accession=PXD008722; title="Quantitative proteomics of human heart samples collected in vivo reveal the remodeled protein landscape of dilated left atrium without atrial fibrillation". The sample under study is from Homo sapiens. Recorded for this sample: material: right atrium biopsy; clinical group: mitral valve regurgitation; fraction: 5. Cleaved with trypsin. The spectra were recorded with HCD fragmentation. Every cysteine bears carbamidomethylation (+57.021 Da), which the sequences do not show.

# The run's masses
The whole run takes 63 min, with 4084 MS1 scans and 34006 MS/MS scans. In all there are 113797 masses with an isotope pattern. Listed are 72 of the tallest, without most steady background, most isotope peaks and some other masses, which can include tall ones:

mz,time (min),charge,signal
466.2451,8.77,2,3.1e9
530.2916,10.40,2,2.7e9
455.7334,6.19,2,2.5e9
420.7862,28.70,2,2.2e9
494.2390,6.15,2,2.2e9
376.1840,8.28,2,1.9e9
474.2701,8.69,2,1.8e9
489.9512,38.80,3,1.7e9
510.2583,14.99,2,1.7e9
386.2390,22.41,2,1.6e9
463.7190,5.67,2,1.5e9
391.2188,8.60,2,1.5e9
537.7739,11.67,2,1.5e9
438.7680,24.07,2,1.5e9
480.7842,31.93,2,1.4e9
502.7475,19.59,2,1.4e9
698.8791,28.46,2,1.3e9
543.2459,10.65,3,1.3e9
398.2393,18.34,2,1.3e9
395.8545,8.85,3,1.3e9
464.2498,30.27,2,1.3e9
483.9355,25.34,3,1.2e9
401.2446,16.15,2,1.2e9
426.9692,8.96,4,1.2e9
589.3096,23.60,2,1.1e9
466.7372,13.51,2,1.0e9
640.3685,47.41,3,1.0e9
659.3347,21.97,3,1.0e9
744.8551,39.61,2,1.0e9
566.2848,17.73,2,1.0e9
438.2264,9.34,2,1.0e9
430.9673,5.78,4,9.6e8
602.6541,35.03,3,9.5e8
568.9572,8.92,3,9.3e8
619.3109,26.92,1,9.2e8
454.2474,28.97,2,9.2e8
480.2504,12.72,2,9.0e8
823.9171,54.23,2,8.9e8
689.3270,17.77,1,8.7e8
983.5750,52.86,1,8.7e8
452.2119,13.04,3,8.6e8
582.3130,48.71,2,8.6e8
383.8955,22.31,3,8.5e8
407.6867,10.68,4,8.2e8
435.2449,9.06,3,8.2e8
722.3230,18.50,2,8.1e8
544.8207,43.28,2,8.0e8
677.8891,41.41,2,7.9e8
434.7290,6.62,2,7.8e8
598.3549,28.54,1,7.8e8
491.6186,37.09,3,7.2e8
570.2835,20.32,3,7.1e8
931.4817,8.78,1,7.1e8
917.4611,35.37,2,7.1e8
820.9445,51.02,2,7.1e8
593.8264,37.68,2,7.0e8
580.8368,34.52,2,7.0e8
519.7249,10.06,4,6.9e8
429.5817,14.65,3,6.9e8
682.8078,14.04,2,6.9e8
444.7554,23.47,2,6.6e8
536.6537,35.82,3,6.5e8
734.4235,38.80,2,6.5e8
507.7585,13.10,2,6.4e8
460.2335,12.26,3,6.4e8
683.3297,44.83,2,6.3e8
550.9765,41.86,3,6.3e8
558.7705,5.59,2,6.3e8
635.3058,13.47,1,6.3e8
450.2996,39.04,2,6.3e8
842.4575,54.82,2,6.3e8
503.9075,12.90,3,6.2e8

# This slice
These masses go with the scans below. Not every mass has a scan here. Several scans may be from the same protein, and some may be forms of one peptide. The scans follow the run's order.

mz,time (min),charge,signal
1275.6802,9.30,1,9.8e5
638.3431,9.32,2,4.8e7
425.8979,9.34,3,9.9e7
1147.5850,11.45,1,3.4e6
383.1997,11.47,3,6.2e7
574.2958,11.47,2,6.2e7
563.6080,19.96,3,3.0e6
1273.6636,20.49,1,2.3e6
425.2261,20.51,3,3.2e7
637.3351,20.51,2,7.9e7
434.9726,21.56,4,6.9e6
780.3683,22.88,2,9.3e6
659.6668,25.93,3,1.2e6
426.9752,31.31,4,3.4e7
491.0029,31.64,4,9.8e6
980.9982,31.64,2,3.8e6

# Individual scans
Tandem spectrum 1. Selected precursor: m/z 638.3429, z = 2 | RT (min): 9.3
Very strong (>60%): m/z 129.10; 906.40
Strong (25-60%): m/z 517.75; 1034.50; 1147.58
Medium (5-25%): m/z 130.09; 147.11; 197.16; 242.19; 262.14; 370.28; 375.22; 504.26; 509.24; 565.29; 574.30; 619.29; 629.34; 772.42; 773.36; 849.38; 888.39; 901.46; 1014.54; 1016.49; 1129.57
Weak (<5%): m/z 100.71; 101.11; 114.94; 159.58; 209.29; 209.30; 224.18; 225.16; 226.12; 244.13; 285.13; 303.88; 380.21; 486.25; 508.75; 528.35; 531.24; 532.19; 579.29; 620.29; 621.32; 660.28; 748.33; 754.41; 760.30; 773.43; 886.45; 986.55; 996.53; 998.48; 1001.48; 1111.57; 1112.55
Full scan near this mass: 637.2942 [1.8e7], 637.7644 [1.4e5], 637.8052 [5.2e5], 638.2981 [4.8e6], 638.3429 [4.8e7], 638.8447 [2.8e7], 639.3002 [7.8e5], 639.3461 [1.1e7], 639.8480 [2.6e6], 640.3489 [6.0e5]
Hits:
  KLKGTEDELDK	99%
From: Tropomyosin alpha-1 chain (TPM1, P09493) (or a close relative)
What each peak is: 101.11 is a1; 129.10 is y1-H2O; 130.09 is y1-NH3; 147.11 is y1; 224.18 is b2-H2O; 225.16 is b2-NH3; 242.19 is b2; 244.13 is y2-H2O; 262.14 is y2; 370.28 is b3; 375.22 is y3; 486.25 is y4-H2O; 504.26 is y4; 508.75 is y9-H2O++; 509.24 is y9-NH3++; 517.75 is y9++; 528.35 is b5; 565.29 is b10++; 574.30 is y10++; 619.29 is y5; 629.34 is precursor-H2O++; 748.33 is y6; 754.41 is b7-H2O; 772.42 is b7; 849.38 is y7; 888.39 is y8-H2O; 901.46 is b8; 906.40 is y8; 986.55 is a9; 996.53 is b9-H2O; 1014.54 is b9; 1016.49 is y9-H2O; 1034.50 is y9; 1111.57 is b10-H2O; 1112.55 is b10-NH3; 1129.57 is b10; 1147.58 is y10

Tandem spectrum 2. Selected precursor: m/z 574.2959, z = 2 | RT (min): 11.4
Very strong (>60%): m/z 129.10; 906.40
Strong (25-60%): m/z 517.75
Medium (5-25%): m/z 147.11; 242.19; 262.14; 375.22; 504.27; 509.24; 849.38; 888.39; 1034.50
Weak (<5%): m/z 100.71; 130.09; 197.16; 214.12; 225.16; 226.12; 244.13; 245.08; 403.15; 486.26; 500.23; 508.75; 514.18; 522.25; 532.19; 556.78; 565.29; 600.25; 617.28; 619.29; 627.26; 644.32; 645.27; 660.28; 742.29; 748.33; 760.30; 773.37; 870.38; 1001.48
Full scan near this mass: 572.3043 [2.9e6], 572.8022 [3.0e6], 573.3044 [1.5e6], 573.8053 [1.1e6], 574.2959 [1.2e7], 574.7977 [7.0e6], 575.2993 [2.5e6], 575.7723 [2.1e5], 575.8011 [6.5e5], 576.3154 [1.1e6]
Relative to scan 1, the neutral mass is about 128.09 Da lighter. Recurring here: scan 1's y3, y4, y5, y6, y7, y8, y9 and y9++. Moved by the same mass: that scan's b3 to 242.19 (b2 here), b7 to 644.32 (b6 here), b8 to 773.37 (b7 here), b10 to 1001.48 (b9 here).
Hits:
  LKGTEDELDK	99%
From: Tropomyosin alpha-1 chain (TPM1, P09493) (or a close relative)
What each peak is: 129.10 is y1-H2O; 130.09 is y1-NH3; 147.11 is y1; 225.16 is b2-NH3; 242.19 is b2; 244.13 is y2-H2O; 245.08 is ED internal; 262.14 is y2; 375.22 is y3; 403.15 is GTED internal; 486.26 is y4-H2O; 504.27 is y4; 508.75 is y9-H2O++; 509.24 is y9-NH3++; 517.75 is y9++; 565.29 is precursor-H2O++; 619.29 is y5; 644.32 is b6; 748.33 is y6; 773.37 is b7; 849.38 is y7; 888.39 is y8-H2O; 906.40 is y8; 1001.48 is b9; 1034.50 is y9

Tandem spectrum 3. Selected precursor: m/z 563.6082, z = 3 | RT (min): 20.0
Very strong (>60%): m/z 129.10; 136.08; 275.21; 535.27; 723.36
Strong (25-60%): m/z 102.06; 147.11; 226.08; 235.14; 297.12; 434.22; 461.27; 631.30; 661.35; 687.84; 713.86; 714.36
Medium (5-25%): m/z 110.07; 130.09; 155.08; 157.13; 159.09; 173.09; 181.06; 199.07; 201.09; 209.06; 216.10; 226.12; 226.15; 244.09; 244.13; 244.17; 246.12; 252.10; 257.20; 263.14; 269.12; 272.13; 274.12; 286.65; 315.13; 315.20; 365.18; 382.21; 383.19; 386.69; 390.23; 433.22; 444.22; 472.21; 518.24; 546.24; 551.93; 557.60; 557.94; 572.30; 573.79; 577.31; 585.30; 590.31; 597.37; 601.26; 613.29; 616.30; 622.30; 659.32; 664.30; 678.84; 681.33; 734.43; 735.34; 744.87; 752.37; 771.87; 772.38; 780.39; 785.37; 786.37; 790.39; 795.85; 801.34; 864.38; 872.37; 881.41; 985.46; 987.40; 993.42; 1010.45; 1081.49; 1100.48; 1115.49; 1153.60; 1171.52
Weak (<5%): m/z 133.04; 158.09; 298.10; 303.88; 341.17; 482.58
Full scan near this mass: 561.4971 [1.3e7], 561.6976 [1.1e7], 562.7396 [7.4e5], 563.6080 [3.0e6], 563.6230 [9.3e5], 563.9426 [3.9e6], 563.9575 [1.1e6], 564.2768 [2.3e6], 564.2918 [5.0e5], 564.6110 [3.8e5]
Hits:
  ENAIDRAEQ(deam)AEADKK	50%
  ENALDRAEQ(deam)AEADKK	50%
These differ only by I and L, which have the same mass.
From: Tropomyosin alpha-1 chain (TPM1, P09493) (or a close relative)
What each peak is for the leading candidate: 102.06 is a1; 129.10 is y1-H2O; 130.09 is y1-NH3; 147.11 is y1; 173.09 is AE-CO internal; 201.09 is AE internal; 216.10 is a2; 226.08 is b2-H2O; 244.09 is b2; 244.13 is DK internal; 257.20 is y2-H2O; 272.13 is DR internal; 275.21 is y2; 286.65 is y5-H2O++; 297.12 is b3-H2O; 298.10 is b3-NH3; 315.13 is b3; 341.17 is b6-H2O++; 386.69 is y7-H2O++; 390.23 is y3; 461.27 is y4; 472.21 is DRAE internal; 482.58 is y13+++; 557.60 is precursor-H2O+++; 557.94 is precursor-NH3+++; 572.30 is y5-H2O; 573.79 is y10++; 590.31 is y5; 622.30 is y11-H2O++; 631.30 is y11++; 661.35 is y6; 678.84 is y12-H2O++; 681.33 is b6-H2O; 687.84 is y12++; 714.36 is y13-H2O++; 723.36 is y13++; 752.37 is b7-H2O; 772.38 is y7-H2O; 780.39 is y14++; 790.39 is y7; 881.41 is b8-H2O; 1010.45 is b9-H2O; 1081.49 is b10-H2O

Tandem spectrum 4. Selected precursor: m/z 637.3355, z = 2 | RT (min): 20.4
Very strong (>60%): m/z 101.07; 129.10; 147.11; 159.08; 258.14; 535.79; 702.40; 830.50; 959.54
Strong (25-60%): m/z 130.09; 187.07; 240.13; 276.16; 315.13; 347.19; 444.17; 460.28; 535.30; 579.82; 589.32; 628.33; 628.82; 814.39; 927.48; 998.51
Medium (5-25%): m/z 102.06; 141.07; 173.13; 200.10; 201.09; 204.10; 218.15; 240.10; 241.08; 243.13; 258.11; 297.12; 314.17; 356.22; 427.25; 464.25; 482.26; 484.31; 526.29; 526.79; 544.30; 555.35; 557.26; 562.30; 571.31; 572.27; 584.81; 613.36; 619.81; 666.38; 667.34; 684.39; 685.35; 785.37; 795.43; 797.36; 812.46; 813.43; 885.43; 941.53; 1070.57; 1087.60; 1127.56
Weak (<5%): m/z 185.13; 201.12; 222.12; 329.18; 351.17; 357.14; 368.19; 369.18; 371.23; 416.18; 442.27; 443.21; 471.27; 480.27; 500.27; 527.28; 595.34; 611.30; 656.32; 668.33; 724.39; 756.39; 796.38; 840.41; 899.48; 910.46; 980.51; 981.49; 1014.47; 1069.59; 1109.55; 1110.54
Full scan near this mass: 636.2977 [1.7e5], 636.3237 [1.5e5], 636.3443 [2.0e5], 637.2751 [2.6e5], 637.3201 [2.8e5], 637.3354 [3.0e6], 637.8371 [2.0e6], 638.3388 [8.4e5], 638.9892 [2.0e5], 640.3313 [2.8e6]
Hits:
  DAQEKLELAEK	99%
From: Tropomyosin alpha-1 chain (TPM1, P09493) (or a close relative)
What each peak is: 101.07 is imm. Q; 102.06 is imm. E; 129.10 is y1-H2O; 130.09 is y1-NH3; 147.11 is y1; 159.08 is a2; 185.13 is LA internal; 187.07 is b2; 200.10 is AQ internal; 201.09 is AE internal; 240.10 is QE-H2O internal; 243.13 is LE internal; 258.11 is QE internal; 258.14 is y2-H2O; 276.16 is y2; 297.12 is b3-H2O; 314.17 is ELA internal; 315.13 is b3; 329.18 is y3-H2O; 347.19 is y3; 356.22 is LEL internal; 371.23 is EKL internal; 416.18 is a4; 427.25 is LELA internal; 442.27 is y4-H2O; 443.21 is ELAE internal; 444.17 is b4; 460.28 is y4; 464.25 is b8++; 471.27 is y8-H2O++; 480.27 is y8++; 484.31 is KLEL internal; 500.27 is EKLE internal; 535.30 is y9-H2O++; 535.79 is y9-NH3++; 544.30 is y9++; 571.31 is y5-H2O; 572.27 is b5; 579.82 is y10++; 589.32 is y5; 628.33 is precursor-H2O++; 628.82 is precursor-NH3++; 667.34 is b6-H2O; 668.33 is b6-NH3; 684.39 is y6-H2O; 685.35 is b6; 702.40 is y6; 796.38 is b7-H2O; 797.36 is b7-NH3; 814.39 is b7; 830.50 is y7; 899.48 is a8; 910.46 is b8-NH3; 927.48 is b8; 941.53 is y8-H2O; 959.54 is y8; 980.51 is b9-H2O; 981.49 is b9-NH3; 998.51 is b9; 1069.59 is y9-H2O; 1070.57 is y9-NH3; 1087.60 is y9; 1109.55 is b10-H2O; 1110.54 is b10-NH3; 1127.56 is b10

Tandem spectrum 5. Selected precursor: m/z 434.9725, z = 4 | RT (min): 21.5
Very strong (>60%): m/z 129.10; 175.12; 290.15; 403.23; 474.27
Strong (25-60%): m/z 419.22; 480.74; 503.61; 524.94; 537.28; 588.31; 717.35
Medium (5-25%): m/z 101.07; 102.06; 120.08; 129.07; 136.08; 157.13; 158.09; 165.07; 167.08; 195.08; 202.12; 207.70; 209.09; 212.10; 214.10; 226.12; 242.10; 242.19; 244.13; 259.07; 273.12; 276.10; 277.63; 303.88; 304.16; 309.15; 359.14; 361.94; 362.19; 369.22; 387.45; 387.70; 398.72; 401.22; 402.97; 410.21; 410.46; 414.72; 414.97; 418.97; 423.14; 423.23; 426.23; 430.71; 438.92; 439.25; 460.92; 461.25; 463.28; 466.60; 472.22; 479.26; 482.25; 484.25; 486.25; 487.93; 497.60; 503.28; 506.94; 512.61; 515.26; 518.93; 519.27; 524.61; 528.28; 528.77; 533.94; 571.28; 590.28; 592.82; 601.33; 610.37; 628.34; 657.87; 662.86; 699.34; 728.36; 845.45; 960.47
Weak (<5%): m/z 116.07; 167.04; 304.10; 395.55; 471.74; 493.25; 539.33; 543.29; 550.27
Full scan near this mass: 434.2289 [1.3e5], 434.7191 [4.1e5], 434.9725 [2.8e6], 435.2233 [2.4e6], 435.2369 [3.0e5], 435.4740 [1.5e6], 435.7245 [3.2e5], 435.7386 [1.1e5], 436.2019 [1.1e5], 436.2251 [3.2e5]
Hits:
  M(ox)QM(ox)LKLDKENAIDR	50%
  M(ox)QM(ox)LKLDKENALDR	50%
These differ only by I and L, which have the same mass.
From: Tropomyosin alpha-1 chain (TPM1, P09493) (or a close relative)
What each peak is for the leading candidate: 101.07 is imm. Q; 102.06 is imm. E; 158.09 is y1-NH3; 175.12 is y1; 202.12 is y3++; 212.10 is b2-CH4SO; 242.19 is LK internal; 244.13 is DK internal; 259.07 is b2-NH3; 273.12 is y2-NH3; 276.10 is b2; 290.15 is y2; 359.14 is b3-CH4SO; 401.22 is y10+++; 403.23 is y3; 414.72 is y7-NH3++; 418.97 is precursor-CH4SO++++; 419.22 is precursor-CH4SO++++ isotope; 423.14 is b3; 423.23 is y7++; 430.71 is precursor-NH3++++; 438.92 is y11+++; 439.25 is y11+++ isotope; 471.74 is y8-H2O++; 472.22 is y8-NH3++; 474.27 is y4; 480.74 is y8++; 486.25 is LDKE internal; 487.93 is y12+++; 528.28 is y9-H2O++; 528.77 is y9-NH3++; 537.28 is y9++; 571.28 is y5-NH3; 588.31 is y5; 592.82 is y10-NH3++; 601.33 is y10++; 657.87 is y11++; 699.34 is y6-H2O; 717.35 is y6; 845.45 is y7; 960.47 is y8

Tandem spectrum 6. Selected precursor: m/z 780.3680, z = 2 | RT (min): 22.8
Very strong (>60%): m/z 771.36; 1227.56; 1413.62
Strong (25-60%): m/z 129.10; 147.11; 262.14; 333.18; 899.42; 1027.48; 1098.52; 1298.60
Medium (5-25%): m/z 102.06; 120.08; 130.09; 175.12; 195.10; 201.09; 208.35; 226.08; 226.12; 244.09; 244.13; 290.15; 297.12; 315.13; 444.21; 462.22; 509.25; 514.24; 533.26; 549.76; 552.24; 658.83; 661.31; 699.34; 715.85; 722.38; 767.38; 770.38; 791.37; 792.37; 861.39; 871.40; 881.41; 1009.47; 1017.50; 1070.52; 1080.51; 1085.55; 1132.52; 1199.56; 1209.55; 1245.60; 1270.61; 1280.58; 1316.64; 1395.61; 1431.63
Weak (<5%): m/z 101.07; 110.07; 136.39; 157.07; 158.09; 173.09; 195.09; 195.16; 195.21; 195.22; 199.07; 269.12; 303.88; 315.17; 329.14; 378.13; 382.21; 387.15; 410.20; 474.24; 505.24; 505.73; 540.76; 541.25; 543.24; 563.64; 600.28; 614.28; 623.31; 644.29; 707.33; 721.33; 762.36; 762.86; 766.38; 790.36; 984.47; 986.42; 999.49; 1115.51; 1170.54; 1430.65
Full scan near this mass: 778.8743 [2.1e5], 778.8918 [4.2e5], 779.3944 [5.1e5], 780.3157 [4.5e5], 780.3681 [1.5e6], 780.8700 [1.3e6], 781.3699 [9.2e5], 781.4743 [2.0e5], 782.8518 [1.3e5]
Hits:
  ENAIDRAEQAEADK	50%
  ENALDRAEQAEADK	50%
These differ only by I and L, which have the same mass.
From: Tropomyosin alpha-1 chain (TPM1, P09493) (or a close relative)
What each peak is for the leading candidate: 101.07 is imm. Q; 102.06 is a1; 129.10 is y1-H2O; 130.09 is y1-NH3; 147.11 is y1; 173.09 is AE-CO internal; 201.09 is AE internal; 226.08 is b2-H2O; 244.09 is b2; 244.13 is y2-H2O; 262.14 is y2; 297.12 is b3-H2O; 315.13 is b3; 315.17 is y3-H2O; 329.14 is AEQ internal; 333.18 is y3; 387.15 is AEAD internal; 410.20 is b4-H2O; 444.21 is y4-H2O; 462.22 is y4; 505.24 is b9-H2O++; 505.73 is b9-NH3++; 509.25 is y9++; 514.24 is b9++; 533.26 is y5; 540.76 is b10-H2O++; 541.25 is b10-NH3++; 543.24 is b5; 549.76 is b10++; 614.28 is b11++; 623.31 is y11++; 644.29 is y6-NH3; 658.83 is y12++; 661.31 is y6; 699.34 is b6; 715.85 is y13++; 770.38 is b7; 771.36 is precursor-H2O++; 790.36 is y7; 861.39 is y8; 881.41 is b8-H2O; 899.42 is b8; 999.49 is y9-H2O; 1009.47 is b9-H2O; 1017.50 is y9; 1027.48 is b9; 1070.52 is a10; 1080.51 is b10-H2O; 1098.52 is b10; 1115.51 is y10-NH3; 1132.52 is y10; 1199.56 is a11; 1209.55 is b11-H2O; 1227.56 is b11; 1245.60 is y11; 1270.61 is a12; 1280.58 is b12-H2O; 1298.60 is b12; 1316.64 is y12; 1395.61 is b13-H2O; 1413.62 is b13

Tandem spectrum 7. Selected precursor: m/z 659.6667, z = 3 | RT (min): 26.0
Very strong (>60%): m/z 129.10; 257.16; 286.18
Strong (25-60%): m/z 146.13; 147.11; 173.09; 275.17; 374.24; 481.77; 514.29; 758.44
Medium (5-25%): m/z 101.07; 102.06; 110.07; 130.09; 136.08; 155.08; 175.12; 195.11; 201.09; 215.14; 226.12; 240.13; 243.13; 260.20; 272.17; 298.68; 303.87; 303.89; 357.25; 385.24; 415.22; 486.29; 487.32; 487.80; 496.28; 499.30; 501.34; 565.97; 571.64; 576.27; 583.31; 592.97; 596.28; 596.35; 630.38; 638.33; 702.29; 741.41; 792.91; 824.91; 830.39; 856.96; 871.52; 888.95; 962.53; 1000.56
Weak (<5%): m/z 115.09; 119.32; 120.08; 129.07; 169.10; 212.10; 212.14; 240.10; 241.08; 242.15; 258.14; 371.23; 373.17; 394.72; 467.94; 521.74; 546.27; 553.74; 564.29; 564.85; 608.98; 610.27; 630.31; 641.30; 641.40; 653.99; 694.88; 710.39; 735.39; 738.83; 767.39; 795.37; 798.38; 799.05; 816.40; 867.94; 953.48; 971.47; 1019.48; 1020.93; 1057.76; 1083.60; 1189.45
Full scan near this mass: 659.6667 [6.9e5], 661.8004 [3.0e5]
Hits:
  AQ(deam)KDEEKM(ox)EIQEIQLK	98%
From: Tropomyosin alpha-1 chain (TPM1, P09493)
What each peak is: 101.07 is imm. Q; 102.06 is imm. E; 129.10 is y1-H2O; 130.09 is y1-NH3; 147.11 is y1; 173.09 is a2; 201.09 is b2; 260.20 is y2; 371.23 is y3-NH3; 373.17 is Q(deam)KD internal; 501.34 is y4; 553.74 is b9++; 592.97 is y14+++; 610.27 is b10++; 630.38 is y5; 638.33 is precursor-CH4SO+++; 653.99 is precursor-NH3+++; 702.29 is b6; 735.39 is y12-CH4SO++; 738.83 is b12++; 741.41 is y6-NH3; 758.44 is y6; 767.39 is y12++; 792.91 is y13-CH4SO++; 795.37 is b13++; 816.40 is y13-NH3++; 824.91 is y13++; 830.39 is b7; 856.96 is y14-CH4SO++; 871.52 is y7; 888.95 is y14++; 953.48 is y15++; 1000.56 is y8; 1083.60 is y9-CH4SO

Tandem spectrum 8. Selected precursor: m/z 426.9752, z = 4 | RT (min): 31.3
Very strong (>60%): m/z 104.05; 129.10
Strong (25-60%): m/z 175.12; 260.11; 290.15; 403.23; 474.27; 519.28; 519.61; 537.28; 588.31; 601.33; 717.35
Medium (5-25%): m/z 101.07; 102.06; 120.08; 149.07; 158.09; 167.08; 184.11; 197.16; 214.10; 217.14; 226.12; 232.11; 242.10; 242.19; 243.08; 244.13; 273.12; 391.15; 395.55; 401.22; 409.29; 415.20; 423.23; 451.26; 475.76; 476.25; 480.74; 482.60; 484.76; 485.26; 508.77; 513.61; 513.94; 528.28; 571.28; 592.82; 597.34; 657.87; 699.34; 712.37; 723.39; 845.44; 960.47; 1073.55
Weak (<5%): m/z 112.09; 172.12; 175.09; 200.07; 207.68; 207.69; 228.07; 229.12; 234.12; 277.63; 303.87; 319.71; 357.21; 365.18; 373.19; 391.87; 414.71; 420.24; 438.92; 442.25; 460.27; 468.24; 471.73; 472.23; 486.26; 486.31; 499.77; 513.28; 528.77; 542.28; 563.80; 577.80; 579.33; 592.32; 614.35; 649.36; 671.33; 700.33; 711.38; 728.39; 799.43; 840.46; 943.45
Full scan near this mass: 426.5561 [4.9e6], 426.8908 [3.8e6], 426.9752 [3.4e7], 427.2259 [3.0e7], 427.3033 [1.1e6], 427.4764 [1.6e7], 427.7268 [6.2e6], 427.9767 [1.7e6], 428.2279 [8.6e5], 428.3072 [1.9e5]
Hits:
  MQMLKLDKENAIDR	50%
  MQMLKLDKENALDR	50%
These differ only by I and L, which have the same mass.
From: Tropomyosin alpha-1 chain (TPM1, P09493) (or a close relative)
What each peak is for the leading candidate: 101.07 is imm. Q; 102.06 is imm. E; 104.05 is imm. M; 112.09 is imm. R-NH3; 158.09 is y1-NH3; 175.12 is y1; 229.12 is LD internal; 232.11 is a2; 242.10 is b2-H2O; 242.19 is LK internal; 243.08 is b2-NH3; 244.13 is DK internal; 260.11 is b2; 273.12 is y2-NH3; 290.15 is y2; 357.21 is KLD internal; 373.19 is QML internal; 391.15 is b3; 401.22 is y10+++; 403.23 is y3; 414.71 is y7-NH3++; 423.23 is y7++; 438.92 is y11+++; 471.73 is y8-H2O++; 472.23 is y8-NH3++; 474.27 is y4; 480.74 is y8++; 482.60 is y12+++; 486.26 is b8-NH3++; 486.31 is MLKL internal; 528.28 is y9-H2O++; 528.77 is y9-NH3++; 537.28 is y9++; 571.28 is y5-NH3; 588.31 is y5; 592.32 is y10-H2O++; 592.82 is y10-NH3++; 601.33 is y10++; 649.36 is y11-NH3++; 657.87 is y11++; 699.34 is y6-H2O; 700.33 is y6-NH3; 717.35 is y6; 723.39 is y12++; 728.39 is b6-NH3; 845.44 is y7; 943.45 is y8-NH3; 960.47 is y8; 1073.55 is y9

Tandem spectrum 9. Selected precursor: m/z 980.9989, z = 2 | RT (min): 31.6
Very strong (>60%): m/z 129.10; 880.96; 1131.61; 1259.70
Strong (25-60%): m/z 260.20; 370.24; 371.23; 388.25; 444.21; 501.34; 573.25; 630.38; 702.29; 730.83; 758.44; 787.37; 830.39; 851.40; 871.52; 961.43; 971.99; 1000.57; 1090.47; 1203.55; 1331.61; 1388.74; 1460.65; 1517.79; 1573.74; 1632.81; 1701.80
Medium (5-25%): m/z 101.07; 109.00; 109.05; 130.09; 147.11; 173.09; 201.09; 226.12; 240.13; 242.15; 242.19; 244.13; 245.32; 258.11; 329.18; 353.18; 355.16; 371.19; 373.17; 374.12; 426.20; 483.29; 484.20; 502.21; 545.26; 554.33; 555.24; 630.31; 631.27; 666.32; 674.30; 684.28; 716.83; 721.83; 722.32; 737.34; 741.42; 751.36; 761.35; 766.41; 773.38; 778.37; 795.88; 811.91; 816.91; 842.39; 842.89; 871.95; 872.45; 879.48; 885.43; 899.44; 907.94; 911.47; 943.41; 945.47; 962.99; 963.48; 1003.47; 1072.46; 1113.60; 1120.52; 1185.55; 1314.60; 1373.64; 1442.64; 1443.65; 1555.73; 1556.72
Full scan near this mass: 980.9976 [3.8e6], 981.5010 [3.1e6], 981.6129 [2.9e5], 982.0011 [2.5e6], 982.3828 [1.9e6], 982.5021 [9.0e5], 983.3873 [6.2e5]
Relative to scan 7, this peptide measures about 16.00 Da lighter. Recurring here: that scan's b7, y1, y2, y4, y5, y6, y7 and y8. Moved by the same mass, divided by the ion's charge: that scan's b12++ to 730.83, b13++ to 787.37, y13++ to 816.91, y14++ to 880.96, y15++ to 945.47.
Hits:
  AQ(deam)KDEEKMEIQEIQLK	99%
From: Tropomyosin alpha-1 chain (TPM1, P09493)
What each peak is: 101.07 is imm. Q; 129.10 is y1-H2O; 130.09 is y1-NH3; 147.11 is y1; 173.09 is a2; 201.09 is b2; 242.15 is IQ internal; 242.19 is y2-H2O; 244.13 is KD internal; 258.11 is QE internal; 260.20 is y2; 329.18 is b3; 353.18 is EIQ-H2O internal; 370.24 is y3-H2O; 371.19 is EIQ internal; 371.23 is y3-NH3; 373.17 is Q(deam)KD internal; 374.12 is DEE internal; 388.25 is y3; 426.20 is b4-H2O; 444.21 is b4; 501.34 is y4; 502.21 is Q(deam)KDE internal; 545.26 is a5; 555.24 is b5-H2O; 573.25 is b5; 630.38 is y5; 666.32 is b11++; 674.30 is a6; 684.28 is b6-H2O; 702.29 is b6; 721.83 is b12-H2O++; 722.32 is b12-NH3++; 730.83 is b12++; 741.42 is y6-NH3; 758.44 is y6; 778.37 is b13-H2O++; 787.37 is b13++; 816.91 is y13++; 830.39 is b7; 842.39 is b14-H2O++; 842.89 is b14-NH3++; 851.40 is b14++; 871.52 is y7; 871.95 is y14-H2O++; 872.45 is y14-H2O++ isotope; 880.96 is y14++; 899.44 is b15-NH3++; 907.94 is b15++; 943.41 is b8-H2O; 945.47 is y15++; 961.43 is b8; 971.99 is precursor-H2O++; 1000.57 is y8; 1072.46 is b9-H2O; 1090.47 is b9; 1113.60 is y9-H2O; 1131.61 is y9; 1185.55 is b10-H2O; 1203.55 is b10; 1259.70 is y10; 1331.61 is b11; 1388.74 is y11; 1442.64 is b12-H2O; 1443.65 is b12-H2O isotope; 1460.65 is b12; 1517.79 is y12; 1555.73 is b13-H2O; 1556.72 is b13-NH3; 1573.74 is b13; 1632.81 is y13; 1701.80 is b14

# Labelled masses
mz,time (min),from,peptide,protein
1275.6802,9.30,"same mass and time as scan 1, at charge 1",KLKGTEDELDK,TPM1 (or a close relative)
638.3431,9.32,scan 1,KLKGTEDELDK,TPM1 (or a close relative)
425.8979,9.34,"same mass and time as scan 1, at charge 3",KLKGTEDELDK,TPM1 (or a close relative)
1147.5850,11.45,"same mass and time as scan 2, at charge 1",LKGTEDELDK,TPM1 (or a close relative)
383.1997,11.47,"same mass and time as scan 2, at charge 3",LKGTEDELDK,TPM1 (or a close relative)
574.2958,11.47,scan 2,LKGTEDELDK,TPM1 (or a close relative)
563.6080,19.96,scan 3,ENAIDRAEQ(deam)AEADKK (I or L uncertain),TPM1 (or a close relative)
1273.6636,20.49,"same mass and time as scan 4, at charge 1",DAQEKLELAEK,TPM1 (or a close relative)
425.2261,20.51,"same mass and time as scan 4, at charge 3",DAQEKLELAEK,TPM1 (or a close relative)
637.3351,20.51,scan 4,DAQEKLELAEK,TPM1 (or a close relative)
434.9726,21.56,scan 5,M(ox)QM(ox)LKLDKENAIDR (I or L uncertain),TPM1 (or a close relative)
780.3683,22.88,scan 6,ENAIDRAEQAEADK (I or L uncertain),TPM1 (or a close relative)
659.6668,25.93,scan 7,AQ(deam)KDEEKM(ox)EIQEIQLK,TPM1
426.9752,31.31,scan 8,MQMLKLDKENAIDR (I or L uncertain),TPM1 (or a close relative)
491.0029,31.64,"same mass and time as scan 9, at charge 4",AQ(deam)KDEEKMEIQEIQLK,TPM1
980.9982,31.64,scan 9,AQ(deam)KDEEKMEIQEIQLK,TPM1

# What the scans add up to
- Scans 1, 2, 3, 4, 5, 6, 7, 8 and 9: 7 peptides of Tropomyosin alpha-1 chain (TPM1, P09493). These scans cover residues 8-30, 49-59, 66-76 and 134-149 of its 284 residues. 6 of the peptides could also come from a close relative.